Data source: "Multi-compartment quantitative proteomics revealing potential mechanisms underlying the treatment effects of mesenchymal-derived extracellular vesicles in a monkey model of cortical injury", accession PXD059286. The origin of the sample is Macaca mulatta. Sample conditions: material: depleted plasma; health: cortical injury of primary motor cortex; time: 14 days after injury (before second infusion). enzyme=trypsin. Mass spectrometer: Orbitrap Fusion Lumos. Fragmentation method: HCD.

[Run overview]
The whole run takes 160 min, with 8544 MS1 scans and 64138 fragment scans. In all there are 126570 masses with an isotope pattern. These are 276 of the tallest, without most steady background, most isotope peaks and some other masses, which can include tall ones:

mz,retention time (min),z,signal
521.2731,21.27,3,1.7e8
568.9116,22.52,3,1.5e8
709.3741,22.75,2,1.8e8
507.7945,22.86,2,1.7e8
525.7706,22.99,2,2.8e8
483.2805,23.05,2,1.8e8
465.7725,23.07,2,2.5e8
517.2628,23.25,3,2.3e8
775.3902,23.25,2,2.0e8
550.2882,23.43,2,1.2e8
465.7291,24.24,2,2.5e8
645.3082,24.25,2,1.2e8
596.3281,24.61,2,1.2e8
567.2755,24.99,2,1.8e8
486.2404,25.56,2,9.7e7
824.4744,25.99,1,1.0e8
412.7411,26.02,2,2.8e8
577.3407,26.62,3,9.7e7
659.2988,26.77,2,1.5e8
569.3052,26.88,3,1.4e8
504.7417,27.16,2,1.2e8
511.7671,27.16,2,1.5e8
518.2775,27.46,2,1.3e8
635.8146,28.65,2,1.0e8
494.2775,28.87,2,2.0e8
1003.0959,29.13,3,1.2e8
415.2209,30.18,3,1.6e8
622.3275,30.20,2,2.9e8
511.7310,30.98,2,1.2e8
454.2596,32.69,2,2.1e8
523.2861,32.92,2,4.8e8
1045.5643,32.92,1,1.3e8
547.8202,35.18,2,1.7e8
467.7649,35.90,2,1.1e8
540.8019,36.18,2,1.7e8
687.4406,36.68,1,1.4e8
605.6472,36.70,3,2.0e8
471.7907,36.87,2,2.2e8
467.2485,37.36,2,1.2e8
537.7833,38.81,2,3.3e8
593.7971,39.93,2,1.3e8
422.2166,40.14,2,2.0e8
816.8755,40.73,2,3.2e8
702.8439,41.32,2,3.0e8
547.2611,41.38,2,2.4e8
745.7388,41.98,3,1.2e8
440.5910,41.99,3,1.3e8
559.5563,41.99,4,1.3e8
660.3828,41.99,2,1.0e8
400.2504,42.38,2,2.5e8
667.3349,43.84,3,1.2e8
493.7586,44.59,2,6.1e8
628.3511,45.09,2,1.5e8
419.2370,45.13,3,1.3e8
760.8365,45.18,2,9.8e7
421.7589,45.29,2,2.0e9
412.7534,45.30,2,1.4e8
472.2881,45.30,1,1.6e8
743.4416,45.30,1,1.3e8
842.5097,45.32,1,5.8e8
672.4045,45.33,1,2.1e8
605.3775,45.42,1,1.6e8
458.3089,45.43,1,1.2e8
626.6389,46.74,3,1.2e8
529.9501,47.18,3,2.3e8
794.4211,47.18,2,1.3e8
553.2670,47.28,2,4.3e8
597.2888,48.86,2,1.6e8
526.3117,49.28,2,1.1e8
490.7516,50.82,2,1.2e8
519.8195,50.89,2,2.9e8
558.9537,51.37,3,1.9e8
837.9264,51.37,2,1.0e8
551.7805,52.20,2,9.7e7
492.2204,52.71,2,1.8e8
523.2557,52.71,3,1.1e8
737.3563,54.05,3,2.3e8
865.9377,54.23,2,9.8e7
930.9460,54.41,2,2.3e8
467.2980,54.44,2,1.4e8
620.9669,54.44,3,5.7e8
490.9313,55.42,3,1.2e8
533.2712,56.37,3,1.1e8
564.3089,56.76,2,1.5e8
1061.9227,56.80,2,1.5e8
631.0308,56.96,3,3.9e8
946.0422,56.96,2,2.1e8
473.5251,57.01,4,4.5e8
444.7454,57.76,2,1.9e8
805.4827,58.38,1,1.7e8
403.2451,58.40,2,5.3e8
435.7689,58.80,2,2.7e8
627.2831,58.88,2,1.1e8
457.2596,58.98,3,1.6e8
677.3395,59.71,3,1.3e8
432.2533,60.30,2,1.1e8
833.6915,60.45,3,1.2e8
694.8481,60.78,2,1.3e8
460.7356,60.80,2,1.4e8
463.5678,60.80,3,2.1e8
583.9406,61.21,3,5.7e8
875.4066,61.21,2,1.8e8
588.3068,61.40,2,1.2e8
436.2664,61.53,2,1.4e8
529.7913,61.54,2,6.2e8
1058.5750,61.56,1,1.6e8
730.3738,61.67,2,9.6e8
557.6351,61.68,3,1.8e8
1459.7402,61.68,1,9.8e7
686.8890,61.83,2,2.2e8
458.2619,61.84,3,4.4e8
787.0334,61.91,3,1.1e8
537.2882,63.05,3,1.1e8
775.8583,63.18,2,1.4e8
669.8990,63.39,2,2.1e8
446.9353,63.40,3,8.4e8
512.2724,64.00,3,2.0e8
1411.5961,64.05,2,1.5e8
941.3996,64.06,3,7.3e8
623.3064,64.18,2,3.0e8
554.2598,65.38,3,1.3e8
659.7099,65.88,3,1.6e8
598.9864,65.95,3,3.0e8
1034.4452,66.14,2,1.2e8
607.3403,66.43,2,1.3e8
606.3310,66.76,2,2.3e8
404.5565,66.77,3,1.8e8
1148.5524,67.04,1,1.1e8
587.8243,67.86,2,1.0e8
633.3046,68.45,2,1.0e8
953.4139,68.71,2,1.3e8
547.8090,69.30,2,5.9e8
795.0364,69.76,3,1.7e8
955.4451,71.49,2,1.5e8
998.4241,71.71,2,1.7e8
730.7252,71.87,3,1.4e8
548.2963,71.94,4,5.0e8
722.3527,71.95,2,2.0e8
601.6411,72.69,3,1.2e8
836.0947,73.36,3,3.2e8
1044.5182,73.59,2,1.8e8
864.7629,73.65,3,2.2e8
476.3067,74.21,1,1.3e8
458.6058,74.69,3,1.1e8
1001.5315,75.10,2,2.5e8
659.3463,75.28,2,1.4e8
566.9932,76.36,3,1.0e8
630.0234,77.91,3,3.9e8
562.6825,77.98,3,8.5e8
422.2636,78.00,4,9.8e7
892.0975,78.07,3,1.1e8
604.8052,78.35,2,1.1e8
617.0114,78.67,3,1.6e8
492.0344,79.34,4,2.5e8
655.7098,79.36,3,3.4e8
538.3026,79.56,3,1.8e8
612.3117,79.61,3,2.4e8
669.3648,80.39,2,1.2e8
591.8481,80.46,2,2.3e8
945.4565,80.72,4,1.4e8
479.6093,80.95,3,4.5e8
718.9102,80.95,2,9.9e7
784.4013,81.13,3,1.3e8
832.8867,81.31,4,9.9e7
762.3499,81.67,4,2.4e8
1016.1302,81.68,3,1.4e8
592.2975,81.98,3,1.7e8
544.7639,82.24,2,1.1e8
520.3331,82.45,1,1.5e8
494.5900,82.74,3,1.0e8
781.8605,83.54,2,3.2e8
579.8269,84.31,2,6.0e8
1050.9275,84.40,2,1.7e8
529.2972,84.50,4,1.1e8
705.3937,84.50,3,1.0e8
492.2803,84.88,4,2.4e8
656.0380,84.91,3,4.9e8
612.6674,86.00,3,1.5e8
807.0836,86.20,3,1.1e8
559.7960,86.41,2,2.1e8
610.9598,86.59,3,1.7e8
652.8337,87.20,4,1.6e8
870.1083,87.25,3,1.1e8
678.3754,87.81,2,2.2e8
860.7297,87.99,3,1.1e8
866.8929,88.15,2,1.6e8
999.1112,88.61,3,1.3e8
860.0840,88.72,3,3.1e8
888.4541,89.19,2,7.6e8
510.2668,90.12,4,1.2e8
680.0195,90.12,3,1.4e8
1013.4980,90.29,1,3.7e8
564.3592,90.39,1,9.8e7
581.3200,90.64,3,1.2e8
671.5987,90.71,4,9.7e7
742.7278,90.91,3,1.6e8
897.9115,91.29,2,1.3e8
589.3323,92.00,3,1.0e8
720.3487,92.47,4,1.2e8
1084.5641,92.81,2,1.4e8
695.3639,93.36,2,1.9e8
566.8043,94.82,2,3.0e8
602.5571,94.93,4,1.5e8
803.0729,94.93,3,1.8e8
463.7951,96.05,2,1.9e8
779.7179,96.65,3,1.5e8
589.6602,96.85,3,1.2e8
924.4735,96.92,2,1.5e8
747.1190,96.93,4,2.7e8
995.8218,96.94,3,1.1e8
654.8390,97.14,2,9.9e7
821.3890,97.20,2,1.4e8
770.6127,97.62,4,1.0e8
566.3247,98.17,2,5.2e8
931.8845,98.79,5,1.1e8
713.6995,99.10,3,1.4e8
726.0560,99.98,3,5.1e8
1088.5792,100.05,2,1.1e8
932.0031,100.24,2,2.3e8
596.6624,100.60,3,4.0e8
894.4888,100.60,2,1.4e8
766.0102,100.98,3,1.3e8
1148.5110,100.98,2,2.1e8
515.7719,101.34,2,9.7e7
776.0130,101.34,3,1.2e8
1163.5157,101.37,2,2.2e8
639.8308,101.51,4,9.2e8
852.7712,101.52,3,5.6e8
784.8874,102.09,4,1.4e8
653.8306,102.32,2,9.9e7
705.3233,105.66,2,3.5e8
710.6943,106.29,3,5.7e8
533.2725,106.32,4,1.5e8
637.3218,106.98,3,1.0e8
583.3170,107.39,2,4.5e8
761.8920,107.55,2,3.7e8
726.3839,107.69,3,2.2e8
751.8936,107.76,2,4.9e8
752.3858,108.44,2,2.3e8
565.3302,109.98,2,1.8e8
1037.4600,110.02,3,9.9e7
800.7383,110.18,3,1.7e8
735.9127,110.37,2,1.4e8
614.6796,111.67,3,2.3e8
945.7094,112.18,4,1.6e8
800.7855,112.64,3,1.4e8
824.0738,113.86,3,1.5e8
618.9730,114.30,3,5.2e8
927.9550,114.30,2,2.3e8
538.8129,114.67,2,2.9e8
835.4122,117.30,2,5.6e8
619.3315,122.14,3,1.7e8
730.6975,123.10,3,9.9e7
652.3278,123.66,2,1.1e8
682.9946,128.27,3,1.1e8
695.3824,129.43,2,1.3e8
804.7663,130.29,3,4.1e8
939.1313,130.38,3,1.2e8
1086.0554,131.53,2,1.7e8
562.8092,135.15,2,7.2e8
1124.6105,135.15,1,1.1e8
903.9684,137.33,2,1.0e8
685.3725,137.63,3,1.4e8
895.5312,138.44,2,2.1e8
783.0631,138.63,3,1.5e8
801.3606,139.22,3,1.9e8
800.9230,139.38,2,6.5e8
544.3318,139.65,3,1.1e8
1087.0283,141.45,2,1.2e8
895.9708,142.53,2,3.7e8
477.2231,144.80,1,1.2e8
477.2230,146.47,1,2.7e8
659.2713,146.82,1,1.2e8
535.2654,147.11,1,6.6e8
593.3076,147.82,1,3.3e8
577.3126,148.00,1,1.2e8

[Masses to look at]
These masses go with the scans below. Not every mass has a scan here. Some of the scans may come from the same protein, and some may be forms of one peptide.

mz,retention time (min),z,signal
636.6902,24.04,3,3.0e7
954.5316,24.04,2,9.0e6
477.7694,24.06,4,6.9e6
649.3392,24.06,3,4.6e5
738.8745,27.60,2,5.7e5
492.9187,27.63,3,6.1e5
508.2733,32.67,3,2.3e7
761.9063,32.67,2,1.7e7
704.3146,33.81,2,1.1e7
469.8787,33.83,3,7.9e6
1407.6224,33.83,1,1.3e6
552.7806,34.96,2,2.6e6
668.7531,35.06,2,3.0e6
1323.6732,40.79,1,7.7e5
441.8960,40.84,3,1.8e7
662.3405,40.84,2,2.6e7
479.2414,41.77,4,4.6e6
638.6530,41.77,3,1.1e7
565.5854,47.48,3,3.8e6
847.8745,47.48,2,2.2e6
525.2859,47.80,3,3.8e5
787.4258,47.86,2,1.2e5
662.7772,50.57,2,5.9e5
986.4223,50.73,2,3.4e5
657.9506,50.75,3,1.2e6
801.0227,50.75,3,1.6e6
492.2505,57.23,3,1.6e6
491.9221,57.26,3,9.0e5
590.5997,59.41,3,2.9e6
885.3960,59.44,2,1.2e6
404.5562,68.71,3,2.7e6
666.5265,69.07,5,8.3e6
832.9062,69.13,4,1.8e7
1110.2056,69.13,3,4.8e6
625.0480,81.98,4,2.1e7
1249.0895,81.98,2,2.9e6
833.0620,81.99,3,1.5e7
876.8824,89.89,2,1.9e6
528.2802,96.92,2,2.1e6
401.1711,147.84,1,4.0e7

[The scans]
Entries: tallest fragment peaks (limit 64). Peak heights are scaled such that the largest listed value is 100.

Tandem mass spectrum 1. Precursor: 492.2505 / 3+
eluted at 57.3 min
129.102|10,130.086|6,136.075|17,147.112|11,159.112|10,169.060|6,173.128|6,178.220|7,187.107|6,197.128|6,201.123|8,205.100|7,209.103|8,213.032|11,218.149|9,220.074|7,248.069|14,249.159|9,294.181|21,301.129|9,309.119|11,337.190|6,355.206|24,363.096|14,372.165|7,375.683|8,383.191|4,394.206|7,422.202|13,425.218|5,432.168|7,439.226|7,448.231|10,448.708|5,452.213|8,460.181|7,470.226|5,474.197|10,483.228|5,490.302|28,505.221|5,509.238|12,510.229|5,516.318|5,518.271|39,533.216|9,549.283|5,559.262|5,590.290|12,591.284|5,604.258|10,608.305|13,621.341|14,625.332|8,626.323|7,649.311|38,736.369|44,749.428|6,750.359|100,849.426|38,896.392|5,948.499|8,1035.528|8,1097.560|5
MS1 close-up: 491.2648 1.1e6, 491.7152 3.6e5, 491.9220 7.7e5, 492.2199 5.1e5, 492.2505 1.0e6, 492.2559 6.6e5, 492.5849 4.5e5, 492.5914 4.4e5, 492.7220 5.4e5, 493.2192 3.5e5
Sequence: GQ[Ammonia-loss]GTLSVVTMYHAK
ID confidence: 0.70
Peak identities:
750.359  y6
518.271  y4
849.426  y7
649.311  y5
355.206  y3
136.075  Y immonium
608.305  b7-H2O
422.202  b5-H2O
509.238  b6-H2O
147.112  y1
309.119  b4-H2O
159.112  int SV-CO
129.102  y1-H2O
533.216  int TMYH
218.149  y2
301.129  int YH
201.123  y2-NH3
948.499  y8
1035.528  y9
375.683  y6++
209.103  int HA
625.332  y11++
432.168  int MYH
372.165  int YHA
130.086  y1-NH3
187.107  int SV
169.060  b2
425.218  y7++
383.191  int Q[Ammonia-loss]GTL

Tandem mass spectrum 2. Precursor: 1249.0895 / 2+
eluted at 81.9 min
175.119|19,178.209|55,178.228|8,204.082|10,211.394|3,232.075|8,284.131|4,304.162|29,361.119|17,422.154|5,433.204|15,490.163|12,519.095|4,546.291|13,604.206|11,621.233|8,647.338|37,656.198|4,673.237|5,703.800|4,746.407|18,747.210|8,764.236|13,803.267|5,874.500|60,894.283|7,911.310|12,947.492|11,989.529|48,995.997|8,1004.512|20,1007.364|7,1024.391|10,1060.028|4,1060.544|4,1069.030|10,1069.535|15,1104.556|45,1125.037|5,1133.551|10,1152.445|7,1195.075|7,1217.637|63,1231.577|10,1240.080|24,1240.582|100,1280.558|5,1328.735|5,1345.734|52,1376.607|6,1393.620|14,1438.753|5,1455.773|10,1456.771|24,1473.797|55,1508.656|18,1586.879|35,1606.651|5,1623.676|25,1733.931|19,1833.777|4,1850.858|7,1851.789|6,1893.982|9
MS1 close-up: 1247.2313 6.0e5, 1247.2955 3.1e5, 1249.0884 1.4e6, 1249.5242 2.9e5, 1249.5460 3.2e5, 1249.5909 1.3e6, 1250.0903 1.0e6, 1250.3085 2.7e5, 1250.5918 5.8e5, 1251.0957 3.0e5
Sequence: C[Carbamidomethyl]AEENC[Carbamidomethyl]FIQKLDDKVTLEER
ID confidence: 0.99
Peak identities:
1240.582  precursor-NH3++
1217.637  y10
874.500  y7
1473.797  y12
1345.734  y11
989.529  y8
1104.556  y9
647.338  y5
1586.879  y13
304.162  y2
1623.676  b13
1240.080  precursor-H2O++
1456.771  y12-NH3
1004.512  y16++
1733.931  y14
175.119  y1
746.407  y6
1508.656  b12
361.119  b3
1069.535  y17++ iso1
433.204  y3
1393.620  b11
546.291  y4
764.236  b6
911.310  b7
490.163  b4
947.492  y15++
604.206  b5
1069.030  y17++
1455.773  y12-H2O
204.082  a2
1133.551  y18++
1024.391  b8
1893.982  y15
747.210  b6-NH3
995.997  y16-NH3++
232.075  b2
1007.364  b8-NH3
1850.858  b15
894.283  b7-NH3
1152.445  b9
1376.607  b11-NH3
1606.651  b13-NH3
1125.037  y18-NH3++
422.154  int NC[Carbamidomethyl]F
1280.558  b10
1060.028  y17-H2O++

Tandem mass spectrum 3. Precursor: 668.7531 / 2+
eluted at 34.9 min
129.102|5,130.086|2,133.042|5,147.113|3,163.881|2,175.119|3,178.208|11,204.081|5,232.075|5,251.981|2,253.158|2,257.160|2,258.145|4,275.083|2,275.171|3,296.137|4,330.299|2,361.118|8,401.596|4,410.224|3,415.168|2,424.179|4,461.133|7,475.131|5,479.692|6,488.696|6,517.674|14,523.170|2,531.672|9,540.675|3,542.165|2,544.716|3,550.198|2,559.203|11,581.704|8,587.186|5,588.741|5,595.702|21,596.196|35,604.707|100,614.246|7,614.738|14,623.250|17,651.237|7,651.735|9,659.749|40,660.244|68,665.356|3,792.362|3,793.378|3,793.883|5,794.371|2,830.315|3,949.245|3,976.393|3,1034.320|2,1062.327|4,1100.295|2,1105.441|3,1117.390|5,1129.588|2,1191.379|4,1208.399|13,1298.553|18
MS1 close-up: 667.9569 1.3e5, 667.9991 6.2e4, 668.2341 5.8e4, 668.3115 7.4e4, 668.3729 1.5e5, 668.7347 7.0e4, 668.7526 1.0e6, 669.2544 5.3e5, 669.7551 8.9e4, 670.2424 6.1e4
Against scan 2, the neutral mass is about 1160.67 Da lighter. The peaks in common include that scan's b2 and b3. Moved by the same mass, divided by the ion's charge: that scan's y17++ to 488.696 (y7++ here).
Sequence: C[Carbamidomethyl]AEENC[Carbamidomethyl]FIQK, carrying a calcium ion in place of two protons (+37.947 Da) at an undetermined site
ID confidence: 0.75
Peak identities:
660.244  precursor-NH3++
659.749  precursor-H2O++
361.118  b3
488.696  y7++
479.692  y7-H2O++
129.102  y1-H2O
232.075  b2
204.081  a2
588.741  y9++
133.042  a1
1062.327  b8
258.145  y2-NH3
976.393  y7
147.113  y1
1105.441  y8
544.716  y8-NH3++
275.171  y2
949.245  b7
792.362  y6-NH3
257.160  y2-H2O
130.086  y1-NH3

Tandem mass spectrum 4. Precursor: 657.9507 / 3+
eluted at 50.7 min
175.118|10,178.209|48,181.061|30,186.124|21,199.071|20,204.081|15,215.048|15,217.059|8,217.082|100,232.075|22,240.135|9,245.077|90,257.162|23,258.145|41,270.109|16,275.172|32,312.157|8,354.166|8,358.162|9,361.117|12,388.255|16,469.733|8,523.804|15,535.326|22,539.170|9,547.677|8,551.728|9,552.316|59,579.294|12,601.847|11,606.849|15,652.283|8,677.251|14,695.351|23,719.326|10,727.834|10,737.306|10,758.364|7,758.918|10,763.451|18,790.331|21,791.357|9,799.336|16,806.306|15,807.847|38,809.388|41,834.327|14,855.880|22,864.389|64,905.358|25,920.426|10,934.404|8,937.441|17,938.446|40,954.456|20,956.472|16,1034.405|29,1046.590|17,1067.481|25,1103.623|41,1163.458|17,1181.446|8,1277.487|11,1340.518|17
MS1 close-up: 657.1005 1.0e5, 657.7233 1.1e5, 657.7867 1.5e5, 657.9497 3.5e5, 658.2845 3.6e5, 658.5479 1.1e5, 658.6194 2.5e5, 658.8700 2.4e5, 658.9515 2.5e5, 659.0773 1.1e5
Sequence: DELC[Carbamidomethyl]RC[Carbamidomethyl]AEENC[Carbamidomethyl]FIQK
ID confidence: 0.99
Peak identities:
217.082  a2
245.077  b2
864.389  y13++
809.388  y6
258.145  y2-NH3
938.446  y7
807.847  y12++
275.172  y2
1034.405  b8
905.358  b7
1067.481  y8
257.162  y2-H2O
695.351  y5
232.075  int C[Carbamidomethyl]A
535.326  y4
855.880  y13-NH3++
1163.458  b9
388.255  y3
799.336  y12-NH3++
204.081  int C[Carbamidomethyl]A-CO
834.327  b6
361.117  int C[Carbamidomethyl]AE
1277.487  b10
719.326  y11-NH3++
920.426  y7-H2O
727.834  y11++
358.162  b3
652.283  precursor-NH3+++

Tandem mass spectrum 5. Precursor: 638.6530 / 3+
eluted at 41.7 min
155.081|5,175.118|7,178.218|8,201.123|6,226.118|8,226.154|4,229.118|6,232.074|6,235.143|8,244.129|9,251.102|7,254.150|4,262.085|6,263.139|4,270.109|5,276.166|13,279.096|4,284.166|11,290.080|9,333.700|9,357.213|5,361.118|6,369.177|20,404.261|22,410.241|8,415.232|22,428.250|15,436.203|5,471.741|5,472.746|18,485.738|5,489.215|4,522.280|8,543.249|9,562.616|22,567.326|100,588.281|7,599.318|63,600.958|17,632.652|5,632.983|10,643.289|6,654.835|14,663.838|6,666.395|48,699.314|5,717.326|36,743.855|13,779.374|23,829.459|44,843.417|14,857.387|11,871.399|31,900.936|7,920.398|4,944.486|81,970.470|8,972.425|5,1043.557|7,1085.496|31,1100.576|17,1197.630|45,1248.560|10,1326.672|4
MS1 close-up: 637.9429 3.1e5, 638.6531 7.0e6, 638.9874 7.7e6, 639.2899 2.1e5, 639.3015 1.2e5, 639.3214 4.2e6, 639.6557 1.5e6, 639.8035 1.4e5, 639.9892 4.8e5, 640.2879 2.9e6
Sequence: LDKAC[Carbamidomethyl]EPGVDYVYKTR
ID confidence: 0.99
Peak identities:
567.326  y4
944.486  y7
599.318  y10++
666.395  y5
1197.630  y10
829.459  y6
717.326  b6
1085.496  b10
871.399  b8
779.374  y13++
562.616  y14+++
415.232  y6++
404.261  y3
369.177  int PGVD
472.746  y7++
1100.576  y9
600.958  y15+++
428.250  b4
654.835  y11-H2O++
843.417  y14++
743.855  y12++
276.166  y2
284.166  y4++
632.983  precursor-NH3+++
1248.560  b11
543.249  b10++
244.129  int DK
333.700  y5++
290.080  int C[Carbamidomethyl]E
410.241  b4-H2O
235.143  int YV-CO
970.470  b9
522.280  y8++
175.118  y1
1043.557  y8
900.936  y15++
588.281  b5
251.102  int DY-CO
663.838  y11++
232.074  int AC[Carbamidomethyl]
361.118  int AC[Carbamidomethyl]E
229.118  b2
262.085  int C[Carbamidomethyl]E-CO
201.123  a2
632.652  precursor-H2O+++
436.203  b8++
485.738  b9++
699.314  b6-H2O
155.081  int PG
357.213  b3
1326.672  y11
254.150  int PGV
279.096  int DY
489.215  int KAC[Carbamidomethyl]E
263.139  int YV

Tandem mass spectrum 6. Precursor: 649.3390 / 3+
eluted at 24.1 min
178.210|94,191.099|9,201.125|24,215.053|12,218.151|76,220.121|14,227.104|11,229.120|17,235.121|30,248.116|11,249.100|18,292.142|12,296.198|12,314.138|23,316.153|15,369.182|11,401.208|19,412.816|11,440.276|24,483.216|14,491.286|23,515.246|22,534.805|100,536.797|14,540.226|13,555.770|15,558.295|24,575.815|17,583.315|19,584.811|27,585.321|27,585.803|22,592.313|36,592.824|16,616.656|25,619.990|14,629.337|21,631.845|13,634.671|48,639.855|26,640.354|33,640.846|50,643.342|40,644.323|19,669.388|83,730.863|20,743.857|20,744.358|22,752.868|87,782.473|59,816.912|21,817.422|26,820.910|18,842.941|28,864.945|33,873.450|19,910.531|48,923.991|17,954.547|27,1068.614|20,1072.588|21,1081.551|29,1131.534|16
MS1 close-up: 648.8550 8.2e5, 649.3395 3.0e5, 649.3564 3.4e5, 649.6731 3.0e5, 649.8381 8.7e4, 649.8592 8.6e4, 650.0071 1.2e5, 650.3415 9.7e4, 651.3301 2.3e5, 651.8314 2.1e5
Sequence: VTIKPAPETEKRPQDAK, carrying a calcium ion in place of two protons (+37.947 Da) at an undetermined site
ID confidence: 0.40
Peak identities:
752.868  y13++
218.151  y2
643.342  precursor-H2O+++
864.945  b15++
201.125  b2
558.295  y5
744.358  y13-NH3++
1072.588  y9
816.912  y14++
743.857  y13-H2O++
873.450  y15++
923.991  y16++
316.153  y3-NH3
536.797  y9++
296.198  b3-H2O

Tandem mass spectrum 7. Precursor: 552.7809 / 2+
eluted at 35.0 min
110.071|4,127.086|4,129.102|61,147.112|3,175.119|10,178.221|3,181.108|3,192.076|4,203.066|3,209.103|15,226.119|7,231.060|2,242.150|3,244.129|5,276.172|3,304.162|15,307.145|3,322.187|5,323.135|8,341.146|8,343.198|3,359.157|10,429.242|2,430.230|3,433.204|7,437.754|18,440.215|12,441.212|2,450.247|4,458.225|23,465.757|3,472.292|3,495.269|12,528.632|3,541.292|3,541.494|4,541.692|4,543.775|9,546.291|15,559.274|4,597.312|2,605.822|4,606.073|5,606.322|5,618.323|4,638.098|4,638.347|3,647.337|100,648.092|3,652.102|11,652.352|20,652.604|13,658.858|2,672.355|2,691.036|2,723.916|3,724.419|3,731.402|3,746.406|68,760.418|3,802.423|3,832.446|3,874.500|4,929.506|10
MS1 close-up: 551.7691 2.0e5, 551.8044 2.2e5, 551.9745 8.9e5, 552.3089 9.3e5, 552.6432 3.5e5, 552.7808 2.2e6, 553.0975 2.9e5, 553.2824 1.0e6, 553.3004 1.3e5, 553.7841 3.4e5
Relative to scan 2, the neutral mass is about 1392.62 Da lighter. The peaks in common include that scan's y1, y2, y3, y4, y5, y6 and y7. Moved by the same mass: that scan's b13 to 231.060 (b2 here).
Sequence: DDKVTLEER
ID confidence: 0.99
Peak identities:
647.337  y5
746.406  y6
458.225  b4
437.754  y7++
304.162  y2
546.291  y4
440.215  b4-H2O
495.269  y8++
359.157  b3
175.119  y1
543.775  precursor-H2O++
341.146  b3-H2O
433.204  y3
244.129  int DK
874.500  y7
559.274  b5
430.230  a4
343.198  int DKV
203.066  a2
231.060  b2
429.242  y7-NH3++
672.355  b6

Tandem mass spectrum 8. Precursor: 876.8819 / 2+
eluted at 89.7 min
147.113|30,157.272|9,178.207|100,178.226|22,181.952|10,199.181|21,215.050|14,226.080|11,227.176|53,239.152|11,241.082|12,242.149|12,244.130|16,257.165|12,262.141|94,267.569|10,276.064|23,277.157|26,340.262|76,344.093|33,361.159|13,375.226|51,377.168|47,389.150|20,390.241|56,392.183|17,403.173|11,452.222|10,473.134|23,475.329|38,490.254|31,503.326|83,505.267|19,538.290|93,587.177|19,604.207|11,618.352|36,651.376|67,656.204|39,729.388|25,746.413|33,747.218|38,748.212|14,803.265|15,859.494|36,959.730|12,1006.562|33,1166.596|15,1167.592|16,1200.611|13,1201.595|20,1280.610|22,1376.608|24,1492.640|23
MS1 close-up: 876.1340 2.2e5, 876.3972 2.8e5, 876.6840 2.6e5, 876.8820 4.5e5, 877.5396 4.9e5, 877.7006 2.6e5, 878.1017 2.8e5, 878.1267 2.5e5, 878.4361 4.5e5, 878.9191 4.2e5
Sequence: C[Pyro-carbamidomethyl]AEENC[Carbamidomethyl]FIQKLDDK
ID confidence: 0.75
Peak identities:
262.141  y2
377.168  y3
747.218  b6
859.494  y7
618.352  y5
1006.562  y8
344.093  b3
746.413  y6
490.254  y4
147.113  y1
729.388  y6-NH3
1376.608  b11
473.134  b4
587.177  b5
1167.592  y9 iso1
244.130  y2-H2O
1166.596  y9
215.050  b2

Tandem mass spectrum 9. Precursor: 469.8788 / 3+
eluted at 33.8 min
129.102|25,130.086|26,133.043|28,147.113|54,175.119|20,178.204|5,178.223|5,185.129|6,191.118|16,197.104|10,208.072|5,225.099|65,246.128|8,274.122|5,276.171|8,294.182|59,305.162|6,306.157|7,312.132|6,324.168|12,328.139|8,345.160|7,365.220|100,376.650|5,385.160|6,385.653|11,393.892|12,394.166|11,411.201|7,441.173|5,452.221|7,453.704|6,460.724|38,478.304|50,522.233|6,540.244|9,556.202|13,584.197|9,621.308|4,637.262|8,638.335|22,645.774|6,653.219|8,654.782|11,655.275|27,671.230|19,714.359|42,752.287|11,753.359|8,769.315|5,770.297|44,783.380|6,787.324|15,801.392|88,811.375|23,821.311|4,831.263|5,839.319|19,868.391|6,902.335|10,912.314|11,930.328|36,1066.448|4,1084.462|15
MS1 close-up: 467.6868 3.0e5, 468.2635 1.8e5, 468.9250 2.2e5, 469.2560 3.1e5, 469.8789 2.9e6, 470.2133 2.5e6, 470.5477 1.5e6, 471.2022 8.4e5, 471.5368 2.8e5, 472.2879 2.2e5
Sequence: VSHSEDDC[Carbamidomethyl]IAFK
ID confidence: 0.99
Peak identities:
365.220  y3
225.099  int SH
294.182  y2
147.113  y1
478.304  y4
770.297  b7
930.328  b8
133.043  C(cam) immonium
655.275  b6
130.086  y1-NH3
129.102  y1-H2O
638.335  y5
1084.462  y9
324.168  b3
912.314  b8-H2O
654.782  y11++
385.653  b7++
752.287  b7-H2O
902.335  a8
197.104  int SH-CO
540.244  b5
276.171  y2-H2O
246.128  int C[Carbamidomethyl]I-CO
753.359  y6
637.262  b6-H2O
328.139  b6++
345.160  int C[Carbamidomethyl]IA
306.157  b3-H2O
411.201  b4
522.233  b5-H2O
312.132  int SHS
868.391  y7
645.774  y11-H2O++
185.129  int IA
274.122  int C[Carbamidomethyl]I
441.173  int SHSE
376.650  b7-H2O++
1066.448  y9-H2O
621.308  y5-NH3

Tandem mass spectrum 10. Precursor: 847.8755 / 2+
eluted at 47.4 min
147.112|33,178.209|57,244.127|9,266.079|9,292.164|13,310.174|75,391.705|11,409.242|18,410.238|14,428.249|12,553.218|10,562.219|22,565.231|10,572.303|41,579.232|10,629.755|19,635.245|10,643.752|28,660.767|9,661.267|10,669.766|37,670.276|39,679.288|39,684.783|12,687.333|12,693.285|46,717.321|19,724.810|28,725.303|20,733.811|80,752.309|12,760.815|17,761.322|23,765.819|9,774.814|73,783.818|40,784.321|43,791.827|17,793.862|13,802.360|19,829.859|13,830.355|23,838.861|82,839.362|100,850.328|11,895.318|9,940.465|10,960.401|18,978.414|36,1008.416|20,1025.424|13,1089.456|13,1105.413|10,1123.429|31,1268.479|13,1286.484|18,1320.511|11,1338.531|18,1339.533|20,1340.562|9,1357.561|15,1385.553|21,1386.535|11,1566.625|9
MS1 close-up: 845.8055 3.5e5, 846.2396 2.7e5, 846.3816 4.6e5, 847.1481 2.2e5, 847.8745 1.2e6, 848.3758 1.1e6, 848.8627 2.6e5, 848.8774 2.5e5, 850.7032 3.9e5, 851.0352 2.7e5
Against scan 5, this peptide measures about 219.20 Da lighter. The peaks in common include that scan's b4. Shifted by that mass, divided by the ion's charge: that scan's y13++ to 669.766 (y11++ here), y14++ to 733.811 (y12++ here).
Sequence: LDKAC[Carbamidomethyl]EPGVDYVYK + a calcium ion in place of two protons (+37.947 Da) (site open)
ID confidence: 0.90
Peak identities:
839.362  precursor-NH3++
838.861  precursor-H2O++
733.811  y12++
310.174  y2
774.814  b13++
693.285  b12++
572.303  y4
669.766  y11++
147.112  y1
1123.429  b10
643.752  b11++
724.810  y12-H2O++
562.219  b10++
1385.553  b12
1008.416  b9
1339.533  y11 iso1
725.303  y12-NH3++
409.242  y3
1338.531  y11
1286.484  b11
1357.561  a12
410.238  b4-H2O
292.164  y2-H2O
1268.479  b11-H2O
1089.456  y9-H2O
428.249  b4
687.333  y5
1320.511  y11-H2O
661.267  y11-H2O++ iso1
940.465  y8
553.218  b10-H2O++
635.245  b11-NH3++
1105.413  b10-H2O
765.819  b13-H2O++
244.127  int DK
660.767  y11-H2O++

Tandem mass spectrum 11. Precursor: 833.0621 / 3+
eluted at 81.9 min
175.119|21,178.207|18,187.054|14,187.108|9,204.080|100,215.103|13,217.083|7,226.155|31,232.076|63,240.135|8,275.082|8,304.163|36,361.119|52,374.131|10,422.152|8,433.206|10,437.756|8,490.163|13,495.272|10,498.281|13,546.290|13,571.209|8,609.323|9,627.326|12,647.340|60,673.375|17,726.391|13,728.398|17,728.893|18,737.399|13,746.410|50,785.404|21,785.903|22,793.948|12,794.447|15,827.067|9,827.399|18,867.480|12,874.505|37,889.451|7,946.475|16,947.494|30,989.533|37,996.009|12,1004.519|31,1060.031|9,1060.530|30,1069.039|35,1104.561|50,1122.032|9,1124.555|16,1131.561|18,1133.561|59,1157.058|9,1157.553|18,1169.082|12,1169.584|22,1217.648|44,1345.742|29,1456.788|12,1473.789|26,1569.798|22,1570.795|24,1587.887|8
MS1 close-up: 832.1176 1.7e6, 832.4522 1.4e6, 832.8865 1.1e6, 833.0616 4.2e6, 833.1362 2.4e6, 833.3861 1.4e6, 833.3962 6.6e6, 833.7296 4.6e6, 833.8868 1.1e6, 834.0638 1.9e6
The same neutral mass as scan 2, in a different charge state and at about the same time. Shared peaks include that scan's y9, y10, y11, y12, y15++, y16++, y17++ and y18++.
Sequence: C[Carbamidomethyl]AEENC[Carbamidomethyl]FIQKLDDKVTLEER
ID confidence: 0.99
Peak identities:
204.080  a2
232.076  b2
647.340  y5
1133.561  y18++
361.119  b3
746.410  y6
1104.561  y9
1217.648  y10
989.533  y8
874.505  y7
304.163  y2
1069.039  y17++
1004.519  y16++
1060.530  y17-NH3++
947.494  y15++
1345.742  y11
1473.789  y12
1169.584  y19++ iso1
175.119  y1
827.399  precursor-NH3+++
728.893  y12-NH3++
673.375  y11++
728.398  y6-H2O
1124.555  y18-H2O++
794.447  y13++ iso1
490.163  b4
737.399  y12++
546.290  y4
996.009  y16-NH3++
867.480  y14++
793.948  y13++
1169.082  y19++
495.272  y8++
433.206  y3
609.323  y10++
827.067  precursor-H2O+++
1060.031  y17-H2O++
422.152  int NC[Carbamidomethyl]F
437.756  y7++
275.082  int NC[Carbamidomethyl]

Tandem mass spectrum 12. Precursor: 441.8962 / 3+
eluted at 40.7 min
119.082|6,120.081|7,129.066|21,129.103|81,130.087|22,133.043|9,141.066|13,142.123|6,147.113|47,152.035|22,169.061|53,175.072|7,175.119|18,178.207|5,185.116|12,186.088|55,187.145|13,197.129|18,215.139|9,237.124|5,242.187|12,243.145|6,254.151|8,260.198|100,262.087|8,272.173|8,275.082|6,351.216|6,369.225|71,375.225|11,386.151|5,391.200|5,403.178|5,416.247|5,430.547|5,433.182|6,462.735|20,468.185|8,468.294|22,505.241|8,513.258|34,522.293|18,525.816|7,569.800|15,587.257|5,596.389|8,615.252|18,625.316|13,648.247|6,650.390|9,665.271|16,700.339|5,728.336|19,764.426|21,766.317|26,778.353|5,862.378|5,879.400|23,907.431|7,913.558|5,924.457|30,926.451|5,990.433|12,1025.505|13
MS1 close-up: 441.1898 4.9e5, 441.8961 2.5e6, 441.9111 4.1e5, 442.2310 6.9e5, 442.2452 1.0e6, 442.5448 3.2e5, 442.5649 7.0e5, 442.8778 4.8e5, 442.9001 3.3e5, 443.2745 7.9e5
Sequence: GQLTC[Carbamidomethyl]NKFDLK
ID confidence: 0.99
Peak identities:
260.198  y2
129.103  y1-H2O
186.088  b2
169.061  b2-NH3
147.113  y1
513.258  y8++
924.457  y7
130.087  y1-NH3
764.426  y6
462.735  y7++
522.293  y4
197.129  int LT-H2O
569.800  y9++
187.145  int LT-CO
625.316  y10-NH3++
1025.505  y8
242.187  y2-H2O
375.225  y3
215.139  int LT
650.390  y5
133.043  C(cam) immonium
262.087  int TC[Carbamidomethyl]
505.241  int NKFD
120.081  F immonium
907.431  y7-NH3
275.082  int C[Carbamidomethyl]N
243.145  int NK
391.200  int KFD
403.178  int C[Carbamidomethyl]NK
Probably mixed in: DSAHGFLKVPPR (3+, m/z 441.91): y1 175.119, y2 272.173, y3 369.225, b5 468.185, y4 468.294, y5 596.389, b6 615.252, b7 728.336, y8 913.558

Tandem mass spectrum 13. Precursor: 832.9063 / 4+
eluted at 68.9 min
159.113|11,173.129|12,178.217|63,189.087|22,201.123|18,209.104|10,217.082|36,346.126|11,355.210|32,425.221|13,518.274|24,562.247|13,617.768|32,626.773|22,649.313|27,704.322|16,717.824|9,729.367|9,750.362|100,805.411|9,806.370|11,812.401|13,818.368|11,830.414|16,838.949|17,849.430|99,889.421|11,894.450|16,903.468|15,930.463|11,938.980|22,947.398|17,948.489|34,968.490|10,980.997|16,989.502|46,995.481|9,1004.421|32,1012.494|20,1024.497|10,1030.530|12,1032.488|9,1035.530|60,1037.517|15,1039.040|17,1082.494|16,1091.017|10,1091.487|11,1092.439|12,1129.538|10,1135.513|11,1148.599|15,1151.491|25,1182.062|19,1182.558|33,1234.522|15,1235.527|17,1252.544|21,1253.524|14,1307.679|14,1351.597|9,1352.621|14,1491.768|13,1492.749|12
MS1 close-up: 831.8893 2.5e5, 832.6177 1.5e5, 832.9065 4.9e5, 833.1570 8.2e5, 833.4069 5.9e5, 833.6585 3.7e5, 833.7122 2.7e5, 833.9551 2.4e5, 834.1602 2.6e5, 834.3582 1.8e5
Sequence: SEETKENEGFTVTAEGKGQGTLSVVTMYHAK
ID confidence: 0.99
Peak identities:
750.362  y6
849.430  y7
1035.530  y9
989.502  y19++
217.082  b2
948.489  y8
1182.558  b23-NH3++
355.210  y3
1004.421  b9
617.768  b11-H2O++
649.313  y5
1151.491  b10
518.274  y4
189.087  a2
938.980  y18++
626.773  b11++
1252.544  b11
1182.062  b23-H2O++
201.123  y2-NH3
838.949  y16++
1235.527  b11-NH3
1039.040  y20++
947.398  b8
894.450  y17-H2O++
980.997  y19-NH3++
1082.494  b21-NH3++
704.322  b6
1148.599  y10
903.468  y17++
1234.522  b11-H2O
1491.768  y14
425.221  y7++
1030.530  y20-NH3++
930.463  y18-NH3++
818.368  b7
346.126  b3
1091.017  b21++
209.104  int HA
1351.597  b12
717.824  b13-H2O++

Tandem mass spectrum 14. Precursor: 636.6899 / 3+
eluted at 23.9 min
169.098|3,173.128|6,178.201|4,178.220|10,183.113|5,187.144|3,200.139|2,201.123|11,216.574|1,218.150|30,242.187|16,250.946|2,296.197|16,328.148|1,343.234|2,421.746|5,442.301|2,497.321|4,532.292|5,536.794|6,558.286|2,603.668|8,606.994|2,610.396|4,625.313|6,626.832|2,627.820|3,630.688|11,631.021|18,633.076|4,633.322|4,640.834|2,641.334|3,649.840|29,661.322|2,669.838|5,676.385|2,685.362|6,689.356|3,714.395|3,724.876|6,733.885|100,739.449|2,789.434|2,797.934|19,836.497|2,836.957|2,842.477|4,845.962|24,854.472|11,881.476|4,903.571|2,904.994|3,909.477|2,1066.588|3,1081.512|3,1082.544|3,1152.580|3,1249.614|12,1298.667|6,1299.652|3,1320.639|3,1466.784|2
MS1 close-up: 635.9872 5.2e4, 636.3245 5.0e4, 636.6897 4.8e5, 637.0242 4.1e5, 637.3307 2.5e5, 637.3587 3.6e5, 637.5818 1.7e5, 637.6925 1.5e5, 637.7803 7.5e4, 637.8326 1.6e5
Sequence: VTIKPAPETEKRPQDAK
ID confidence: 0.99
Peak identities:
733.885  y13++
218.150  y2
649.840  y11++
845.962  b15++
797.934  y14++
631.021  precursor-NH3+++
242.187  int IK
296.197  b3-H2O
854.472  y15++
630.688  precursor-H2O+++
201.123  b2
603.668  y16+++
724.876  y13-H2O++
685.362  y12++
1298.667  y11
536.794  y9++
173.128  a2
532.292  y14+++
421.746  y7++
183.113  b2-H2O
881.476  b16++
842.477  y7
610.396  b6
904.994  y16++
641.334  y11-NH3++
1066.588  b10
169.098  int PA
714.395  y6
343.234  int TIK
836.957  b15-H2O++
640.834  y11-H2O++
558.286  y5
836.497  b8
1466.784  y13
442.301  b4
200.139  y2-H2O

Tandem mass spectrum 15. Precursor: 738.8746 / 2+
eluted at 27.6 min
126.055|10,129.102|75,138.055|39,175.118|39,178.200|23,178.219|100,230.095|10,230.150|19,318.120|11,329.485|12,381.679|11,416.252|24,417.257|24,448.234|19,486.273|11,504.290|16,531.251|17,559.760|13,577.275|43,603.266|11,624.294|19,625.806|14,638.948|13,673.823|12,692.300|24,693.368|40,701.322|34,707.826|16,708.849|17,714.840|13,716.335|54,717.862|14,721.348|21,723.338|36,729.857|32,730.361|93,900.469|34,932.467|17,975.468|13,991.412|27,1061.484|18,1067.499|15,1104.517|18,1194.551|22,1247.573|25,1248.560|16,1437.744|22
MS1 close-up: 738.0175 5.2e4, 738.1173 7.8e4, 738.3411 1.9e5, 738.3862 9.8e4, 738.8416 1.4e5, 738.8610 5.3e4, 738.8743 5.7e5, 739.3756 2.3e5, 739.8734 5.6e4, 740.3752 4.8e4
Sequence: LNKLC[Carbamidomethyl]RDELC[Carbamidomethyl]R
ID confidence: 0.90
Peak identities:
730.361  precursor-NH3++
577.275  y4
175.118  y1
900.469  b7
991.412  y7-NH3
692.300  y5
448.234  y3
673.823  y10-NH3++
318.120  y2-NH3

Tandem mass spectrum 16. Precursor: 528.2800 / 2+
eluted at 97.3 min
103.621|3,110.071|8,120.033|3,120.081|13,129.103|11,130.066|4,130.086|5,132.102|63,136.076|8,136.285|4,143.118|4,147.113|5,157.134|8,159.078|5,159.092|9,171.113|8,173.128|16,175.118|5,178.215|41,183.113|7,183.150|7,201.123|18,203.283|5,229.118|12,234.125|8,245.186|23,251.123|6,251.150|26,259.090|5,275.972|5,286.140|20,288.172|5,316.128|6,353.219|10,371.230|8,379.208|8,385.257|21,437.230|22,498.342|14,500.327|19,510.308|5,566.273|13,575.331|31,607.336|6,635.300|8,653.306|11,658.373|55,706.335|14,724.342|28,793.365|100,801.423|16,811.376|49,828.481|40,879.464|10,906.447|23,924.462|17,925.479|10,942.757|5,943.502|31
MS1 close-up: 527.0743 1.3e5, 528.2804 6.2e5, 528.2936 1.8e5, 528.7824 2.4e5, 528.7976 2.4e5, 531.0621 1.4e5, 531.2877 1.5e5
Sequence: IHWESASLL
ID confidence: 0.99
Peak identities:
793.365  b7-H2O
132.102  y1
811.376  b7
724.342  b6
251.150  b2
245.186  y2
906.447  b8-H2O
437.230  b3
201.123  int SL
924.462  b8
173.128  int SL-CO
706.335  b6-H2O
566.273  b4
653.306  b5
159.092  W immonium
110.071  H immonium
635.300  b5-H2O
183.113  int SL-H2O
316.128  int WE
159.078  int SA

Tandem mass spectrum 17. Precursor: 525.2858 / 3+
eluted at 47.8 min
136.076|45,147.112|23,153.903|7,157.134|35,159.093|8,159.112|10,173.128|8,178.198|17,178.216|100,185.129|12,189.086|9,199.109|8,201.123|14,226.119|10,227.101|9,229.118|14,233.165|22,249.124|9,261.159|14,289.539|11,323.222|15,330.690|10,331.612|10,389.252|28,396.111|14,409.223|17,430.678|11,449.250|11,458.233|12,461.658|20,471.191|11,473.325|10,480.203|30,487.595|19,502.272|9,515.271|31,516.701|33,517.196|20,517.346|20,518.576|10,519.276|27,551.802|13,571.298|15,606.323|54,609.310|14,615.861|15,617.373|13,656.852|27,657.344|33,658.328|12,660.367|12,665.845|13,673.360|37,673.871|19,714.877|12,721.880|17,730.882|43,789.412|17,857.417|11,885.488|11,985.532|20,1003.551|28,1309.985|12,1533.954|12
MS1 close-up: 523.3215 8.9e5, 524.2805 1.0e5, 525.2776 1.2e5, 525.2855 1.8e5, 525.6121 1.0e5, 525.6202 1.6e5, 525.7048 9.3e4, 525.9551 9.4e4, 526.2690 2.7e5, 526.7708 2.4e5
Sequence: LDDKVTLEERLDK
ID confidence: 0.99
Peak identities:
730.882  y12++
673.360  y11++
1003.551  y8
519.276  precursor-H2O+++
656.852  b11++
147.112  y1
985.532  y8-H2O
721.880  y12-H2O++
789.412  y6
615.861  y10++
571.298  b5
201.123  a2
229.118  b2
551.802  y9++
660.367  y5
449.250  y11+++
330.690  y5++
502.272  y8++

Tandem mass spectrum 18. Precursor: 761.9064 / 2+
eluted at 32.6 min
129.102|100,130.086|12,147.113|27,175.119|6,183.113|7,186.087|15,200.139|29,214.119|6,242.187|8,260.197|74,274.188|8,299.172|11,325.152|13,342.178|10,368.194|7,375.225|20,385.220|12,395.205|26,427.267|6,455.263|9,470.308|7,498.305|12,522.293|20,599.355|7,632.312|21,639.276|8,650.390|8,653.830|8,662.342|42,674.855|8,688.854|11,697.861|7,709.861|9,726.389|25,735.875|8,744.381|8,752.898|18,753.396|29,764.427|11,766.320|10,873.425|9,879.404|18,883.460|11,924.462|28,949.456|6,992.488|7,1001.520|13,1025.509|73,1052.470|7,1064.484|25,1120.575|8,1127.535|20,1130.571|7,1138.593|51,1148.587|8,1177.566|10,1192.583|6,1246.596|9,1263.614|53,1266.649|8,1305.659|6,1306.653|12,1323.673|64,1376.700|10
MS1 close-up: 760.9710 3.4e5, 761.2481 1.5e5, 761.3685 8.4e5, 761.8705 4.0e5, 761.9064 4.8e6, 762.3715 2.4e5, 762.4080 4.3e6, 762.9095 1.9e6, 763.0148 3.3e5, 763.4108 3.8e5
Relative to scan 12, the neutral mass is about 199.13 Da heavier. Recurring here: that scan's y1, y2, y3, y4, y5, y6, y7 and y8. Moved by the same mass: that scan's b2 to 385.220 (b4 here).
Sequence: AKGQLTC[Carbamidomethyl]NKFDLK
ID confidence: 0.99
Peak identities:
129.102  y1-H2O
260.197  y2
1025.509  y8
1323.673  y11
1263.614  b11
1138.593  y9
662.342  y11++
200.139  b2
753.396  precursor-NH3++
924.462  y7
147.113  y1
726.389  y12++
632.312  b11++
375.225  y3
522.293  y4
752.898  precursor-H2O++
186.087  int GQ
1001.520  b9
498.305  b5
385.220  b4
130.086  y1-NH3
1306.653  y11-NH3
764.427  y6
299.172  int GQL
688.854  b12++
1376.700  b12
873.425  b8
1246.596  b11-NH3
242.187  y2-H2O
650.390  y5
1120.575  y9-H2O
653.830  y11-NH3++
1266.649  y10
1148.587  b10
1130.571  b10-H2O
183.113  b2-NH3
368.194  b4-NH3
470.308  a5
599.355  b6
1305.659  y11-H2O
427.267  int KGQL

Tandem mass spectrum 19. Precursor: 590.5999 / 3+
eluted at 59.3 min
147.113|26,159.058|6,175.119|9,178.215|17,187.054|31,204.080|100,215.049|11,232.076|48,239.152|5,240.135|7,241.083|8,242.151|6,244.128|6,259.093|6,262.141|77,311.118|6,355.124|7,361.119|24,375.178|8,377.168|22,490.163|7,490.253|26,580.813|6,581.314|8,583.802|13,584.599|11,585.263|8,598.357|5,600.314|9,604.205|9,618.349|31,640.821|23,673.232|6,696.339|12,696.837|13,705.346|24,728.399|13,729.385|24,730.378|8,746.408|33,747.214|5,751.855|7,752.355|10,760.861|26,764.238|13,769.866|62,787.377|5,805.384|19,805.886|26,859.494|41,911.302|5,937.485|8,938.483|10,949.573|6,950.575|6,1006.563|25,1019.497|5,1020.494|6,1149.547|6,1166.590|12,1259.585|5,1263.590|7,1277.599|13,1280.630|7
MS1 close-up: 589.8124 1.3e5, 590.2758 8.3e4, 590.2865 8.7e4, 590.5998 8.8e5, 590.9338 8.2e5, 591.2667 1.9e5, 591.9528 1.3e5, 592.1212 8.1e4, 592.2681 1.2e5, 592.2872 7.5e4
Against scan 2, the neutral mass is about 727.39 Da lighter. Shared peaks include scan 2's b2, b3, b4, b5, b6 and b7. Shifted by that mass: that scan's y7 to 147.113 (y1 here), y8 to 262.141 (y2 here), y9 to 377.168 (y3 here), y10 to 490.253 (y4 here), y11 to 618.349 (y5 here).
Sequence: C[Carbamidomethyl]AEENC[Carbamidomethyl]FIQKLDDK
ID confidence: 0.99
Peak identities:
204.080  a2
262.141  y2
769.866  y12++
232.076  b2
859.494  y7
746.408  y6
618.349  y5
760.861  y12-H2O++
490.253  y4
805.886  y13++ iso1
147.113  y1
1006.563  y8
705.346  y11++
361.119  b3
729.385  y6-NH3
640.821  y10++
377.168  y3
805.384  y13++
696.837  y11-NH3++
583.802  y9++
728.399  y6-H2O
764.238  b6
696.339  y11-H2O++
1166.590  y9
584.599  precursor-H2O+++
604.205  b5
241.083  int EE-H2O
490.163  b4
1280.630  y10
259.093  int EE
242.151  int IQ
244.128  y2-H2O
911.302  b7
747.214  b6-NH3

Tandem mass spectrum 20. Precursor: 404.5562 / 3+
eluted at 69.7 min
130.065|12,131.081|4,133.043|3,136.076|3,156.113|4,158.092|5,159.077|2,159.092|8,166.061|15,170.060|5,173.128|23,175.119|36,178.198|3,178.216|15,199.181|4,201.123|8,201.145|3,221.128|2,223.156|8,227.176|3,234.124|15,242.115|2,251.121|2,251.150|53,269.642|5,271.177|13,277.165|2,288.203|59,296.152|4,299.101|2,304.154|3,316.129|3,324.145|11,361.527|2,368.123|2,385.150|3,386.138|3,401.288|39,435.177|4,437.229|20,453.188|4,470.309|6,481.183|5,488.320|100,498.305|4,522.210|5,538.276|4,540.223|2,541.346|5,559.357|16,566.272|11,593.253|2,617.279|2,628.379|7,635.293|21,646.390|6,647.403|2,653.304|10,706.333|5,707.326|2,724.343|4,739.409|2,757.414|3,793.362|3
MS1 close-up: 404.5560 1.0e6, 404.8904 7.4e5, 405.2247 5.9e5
Against scan 16, this peptide measures about 156.10 Da heavier. The peaks in common include scan 16's b2, b3, b4, b5 and b6. Moved by the same mass: that scan's y1 to 288.203 (y2 here), y2 to 401.288 (y3 here).
Sequence: IHWESASLLR
ID confidence: 0.99
Peak identities:
488.320  y4
288.203  y2
251.150  b2
401.288  y3
175.119  y1
173.128  int SL-CO
635.293  b5-H2O
437.229  b3
559.357  y5
271.177  y2-NH3
566.272  b4
324.145  int HW
653.304  b5
201.123  int SL
159.092  W immonium
223.156  a2
628.379  y6-H2O
646.390  y6
470.309  y4-H2O
706.333  b6-H2O
541.346  y5-H2O
158.092  y1-NH3
538.276  a4
296.152  int HW-CO
453.188  int HWE
199.181  int LL-CO
131.081  int SA-CO
724.343  b6
435.177  int HWE-H2O
316.129  int WE
227.176  int LL
757.414  y7-H2O
793.362  b7-H2O
201.145  y3++
159.077  int SA
540.223  int HWES

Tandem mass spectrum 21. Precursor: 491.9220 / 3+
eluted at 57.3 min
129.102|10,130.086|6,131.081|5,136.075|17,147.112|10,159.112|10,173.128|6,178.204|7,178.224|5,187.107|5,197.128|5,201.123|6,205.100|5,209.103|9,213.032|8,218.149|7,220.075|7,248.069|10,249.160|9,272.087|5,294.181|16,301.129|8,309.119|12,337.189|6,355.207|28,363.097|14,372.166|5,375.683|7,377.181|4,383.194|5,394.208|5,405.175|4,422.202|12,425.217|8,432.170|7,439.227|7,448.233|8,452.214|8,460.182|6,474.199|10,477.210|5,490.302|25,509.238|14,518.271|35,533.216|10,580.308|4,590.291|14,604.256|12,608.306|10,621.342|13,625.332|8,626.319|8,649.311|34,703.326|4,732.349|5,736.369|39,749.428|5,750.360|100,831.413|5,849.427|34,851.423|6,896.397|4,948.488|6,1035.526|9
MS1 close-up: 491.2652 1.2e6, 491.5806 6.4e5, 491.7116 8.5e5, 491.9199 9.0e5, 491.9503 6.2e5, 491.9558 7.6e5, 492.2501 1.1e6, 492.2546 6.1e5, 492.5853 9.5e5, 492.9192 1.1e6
Relative to scan 13, this peptide measures about 1854.85 Da lighter. Recurring here: scan 13's y3, y4, y5, y6, y7, y7++, y8 and y9.
Sequence: GQGT[Dehydrated]LSVVTMYHAK
ID confidence: 0.75
Other candidates: QGGT[Dehydrated]LSVVTMYHAK 0.05
The order of two neighbouring residues is in doubt.
Peak identities (top candidate):
750.360  y6
518.271  y4
849.427  y7
649.311  y5
355.207  y3
136.075  Y immonium
509.238  b6-NH3
422.202  b5-NH3
309.119  b4-NH3
608.306  b7-NH3
129.102  y1-H2O
147.112  y1
533.216  int TMYH
159.112  int SV-CO
1035.526  y9
209.103  int HA
301.129  int YH
425.217  y7++
625.332  b7
218.149  y2
375.683  y6++
439.227  b5
432.170  int MYH
130.086  y1-NH3
948.488  y8
201.123  y2-NH3
197.128  int T[Dehydrated]L
187.107  int SV
372.166  int YHA
732.349  y6-H2O
831.413  y7-H2O

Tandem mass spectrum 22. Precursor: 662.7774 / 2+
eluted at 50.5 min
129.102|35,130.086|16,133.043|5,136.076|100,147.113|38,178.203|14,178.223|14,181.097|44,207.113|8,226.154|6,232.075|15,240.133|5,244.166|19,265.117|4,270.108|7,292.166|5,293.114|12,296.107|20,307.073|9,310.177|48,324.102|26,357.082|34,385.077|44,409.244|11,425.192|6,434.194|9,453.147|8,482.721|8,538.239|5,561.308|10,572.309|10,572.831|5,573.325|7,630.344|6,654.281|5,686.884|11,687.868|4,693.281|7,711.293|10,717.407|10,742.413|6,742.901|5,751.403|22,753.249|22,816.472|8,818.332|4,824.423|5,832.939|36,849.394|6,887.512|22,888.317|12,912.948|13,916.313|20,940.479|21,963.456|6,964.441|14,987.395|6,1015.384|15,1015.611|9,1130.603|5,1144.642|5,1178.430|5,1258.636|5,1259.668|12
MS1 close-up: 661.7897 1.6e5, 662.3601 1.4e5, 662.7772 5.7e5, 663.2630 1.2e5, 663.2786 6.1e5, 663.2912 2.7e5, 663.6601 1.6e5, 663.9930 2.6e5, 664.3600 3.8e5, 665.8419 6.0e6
Sequence: no reliable match

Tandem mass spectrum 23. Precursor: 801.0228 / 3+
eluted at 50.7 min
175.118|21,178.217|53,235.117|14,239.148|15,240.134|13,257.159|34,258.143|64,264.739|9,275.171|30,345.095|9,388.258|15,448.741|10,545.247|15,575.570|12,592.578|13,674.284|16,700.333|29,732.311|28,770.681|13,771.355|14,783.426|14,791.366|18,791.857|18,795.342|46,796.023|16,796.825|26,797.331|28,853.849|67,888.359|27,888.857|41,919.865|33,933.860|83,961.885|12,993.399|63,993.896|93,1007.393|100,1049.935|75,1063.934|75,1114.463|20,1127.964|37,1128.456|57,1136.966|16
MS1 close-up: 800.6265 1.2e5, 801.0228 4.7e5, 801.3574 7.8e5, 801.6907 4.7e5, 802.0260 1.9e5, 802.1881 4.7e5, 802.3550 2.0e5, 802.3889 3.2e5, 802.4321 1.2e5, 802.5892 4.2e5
Sequence: LC[Carbamidomethyl]RDELC[Carbamidomethyl]RC[Carbamidomethyl]AEENC[Carbamidomethyl]FIQK
ID confidence: 0.99
Peak identities:
1007.393  b15++
933.860  b14++
1063.934  b16++
853.849  b13++
258.143  y2-NH3
1128.456  b17++ iso1
795.342  precursor-NH3+++
1127.964  b17++
257.159  y2-H2O
275.171  y2
732.311  b11++
797.331  b12++ iso1
796.825  b12++
674.284  b5
545.247  b4

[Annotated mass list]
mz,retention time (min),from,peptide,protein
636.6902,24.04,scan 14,VTIKPAPETEKRPQDAK,Complement C3 (H9EXI6)
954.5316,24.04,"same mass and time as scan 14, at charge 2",VTIKPAPETEKRPQDAK,Complement C3 (H9EXI6)
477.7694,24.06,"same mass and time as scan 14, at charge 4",VTIKPAPETEKRPQDAK,Complement C3 (H9EXI6)
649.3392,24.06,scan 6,VTIKPAPETEKRPQDAK with a calcium ion in place of two protons (+37.947 Da); the site is not settled (only a guess),"Complement C3 (H9EXI6), if the peptide is right"
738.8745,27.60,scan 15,LNKLC[Carbamidomethyl]RDELC[Carbamidomethyl]R,Complement C3 (H9EXI6)
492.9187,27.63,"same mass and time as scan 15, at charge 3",LNKLC[Carbamidomethyl]RDELC[Carbamidomethyl]R,Complement C3 (H9EXI6)
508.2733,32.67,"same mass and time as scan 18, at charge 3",AKGQLTC[Carbamidomethyl]NKFDLK,Complement C3 (H9EXI6)
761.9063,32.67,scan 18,AKGQLTC[Carbamidomethyl]NKFDLK,Complement C3 (H9EXI6)
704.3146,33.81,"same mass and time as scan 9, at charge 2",VSHSEDDC[Carbamidomethyl]IAFK,Complement C3 (H9EXI6)
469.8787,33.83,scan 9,VSHSEDDC[Carbamidomethyl]IAFK,Complement C3 (H9EXI6)
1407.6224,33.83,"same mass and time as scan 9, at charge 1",VSHSEDDC[Carbamidomethyl]IAFK,Complement C3 (H9EXI6)
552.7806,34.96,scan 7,DDKVTLEER,Complement C3 (H9EXI6)
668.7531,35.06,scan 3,"C[Carbamidomethyl]AEENC[Carbamidomethyl]FIQK plus a calcium ion in place of two protons (+37.947 Da), site not determined (uncertain)","Complement C3 (H9EXI6), if the peptide is right"
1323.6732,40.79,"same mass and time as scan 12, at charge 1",GQLTC[Carbamidomethyl]NKFDLK,Complement C3 (H9EXI6)
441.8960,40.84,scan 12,GQLTC[Carbamidomethyl]NKFDLK,Complement C3 (H9EXI6)
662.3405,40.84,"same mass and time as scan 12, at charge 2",GQLTC[Carbamidomethyl]NKFDLK,Complement C3 (H9EXI6)
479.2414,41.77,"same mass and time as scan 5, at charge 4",LDKAC[Carbamidomethyl]EPGVDYVYKTR,Complement C3 (H9EXI6)
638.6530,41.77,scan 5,LDKAC[Carbamidomethyl]EPGVDYVYKTR,Complement C3 (H9EXI6)
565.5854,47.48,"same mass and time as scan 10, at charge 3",LDKAC[Carbamidomethyl]EPGVDYVYK with a calcium ion in place of two protons (+37.947 Da); the site is not settled,Complement C3 (H9EXI6)
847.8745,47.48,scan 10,LDKAC[Carbamidomethyl]EPGVDYVYK with a calcium ion in place of two protons (+37.947 Da); the site is not settled,Complement C3 (H9EXI6)
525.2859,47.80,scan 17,LDDKVTLEERLDK,Complement C3 (H9EXI6)
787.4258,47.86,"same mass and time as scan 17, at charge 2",LDDKVTLEERLDK,Complement C3 (H9EXI6)
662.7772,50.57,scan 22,unknown,-
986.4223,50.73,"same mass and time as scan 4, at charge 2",DELC[Carbamidomethyl]RC[Carbamidomethyl]AEENC[Carbamidomethyl]FIQK,Complement C3 (H9EXI6)
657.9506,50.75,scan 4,DELC[Carbamidomethyl]RC[Carbamidomethyl]AEENC[Carbamidomethyl]FIQK,Complement C3 (H9EXI6)
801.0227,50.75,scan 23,LC[Carbamidomethyl]RDELC[Carbamidomethyl]RC[Carbamidomethyl]AEENC[Carbamidomethyl]FIQK,Complement C3 (H9EXI6)
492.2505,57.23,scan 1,GQ[Ammonia-loss]GTLSVVTMYHAK (uncertain),"Complement C3 (H9EXI6), if the peptide is right"
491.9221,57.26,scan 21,GQGT[Dehydrated]LSVVTMYHAK (uncertain),"Complement C3 (H9EXI6), if the peptide is right"
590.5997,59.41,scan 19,C[Carbamidomethyl]AEENC[Carbamidomethyl]FIQKLDDK,Complement C3 (H9EXI6)
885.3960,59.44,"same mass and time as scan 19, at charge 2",C[Carbamidomethyl]AEENC[Carbamidomethyl]FIQKLDDK,Complement C3 (H9EXI6)
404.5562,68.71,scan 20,IHWESASLLR,Complement C3 (H9EXI6)
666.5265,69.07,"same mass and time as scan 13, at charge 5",SEETKENEGFTVTAEGKGQGTLSVVTMYHAK,Complement C3 (H9EXI6)
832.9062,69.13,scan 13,SEETKENEGFTVTAEGKGQGTLSVVTMYHAK,Complement C3 (H9EXI6)
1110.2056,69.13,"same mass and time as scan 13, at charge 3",SEETKENEGFTVTAEGKGQGTLSVVTMYHAK,Complement C3 (H9EXI6)
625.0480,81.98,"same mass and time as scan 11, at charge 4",C[Carbamidomethyl]AEENC[Carbamidomethyl]FIQKLDDKVTLEER,Complement C3 (H9EXI6)
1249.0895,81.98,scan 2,C[Carbamidomethyl]AEENC[Carbamidomethyl]FIQKLDDKVTLEER,Complement C3 (H9EXI6)
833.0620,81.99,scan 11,C[Carbamidomethyl]AEENC[Carbamidomethyl]FIQKLDDKVTLEER,Complement C3 (H9EXI6)
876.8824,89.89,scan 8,C[Pyro-carbamidomethyl]AEENC[Carbamidomethyl]FIQKLDDK (uncertain),"Complement C3 (H9EXI6), if the peptide is right"
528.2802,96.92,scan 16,IHWESASLL,Complement C3 (H9EXI6)
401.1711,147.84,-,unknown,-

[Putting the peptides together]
- Scans 2, 4, 5, 7, 9, 10, 11, 12, 13, 14, 15, 16, 17, 18, 19, 20 and 23: 16 peptides of Complement C3 (C3, H9EXI6). These scans cover residues 1311-1381, 1451-1462 and 1502-1548 of its 1663 residues. Scans 1, 3, 6, 8 and 21 may belong here too.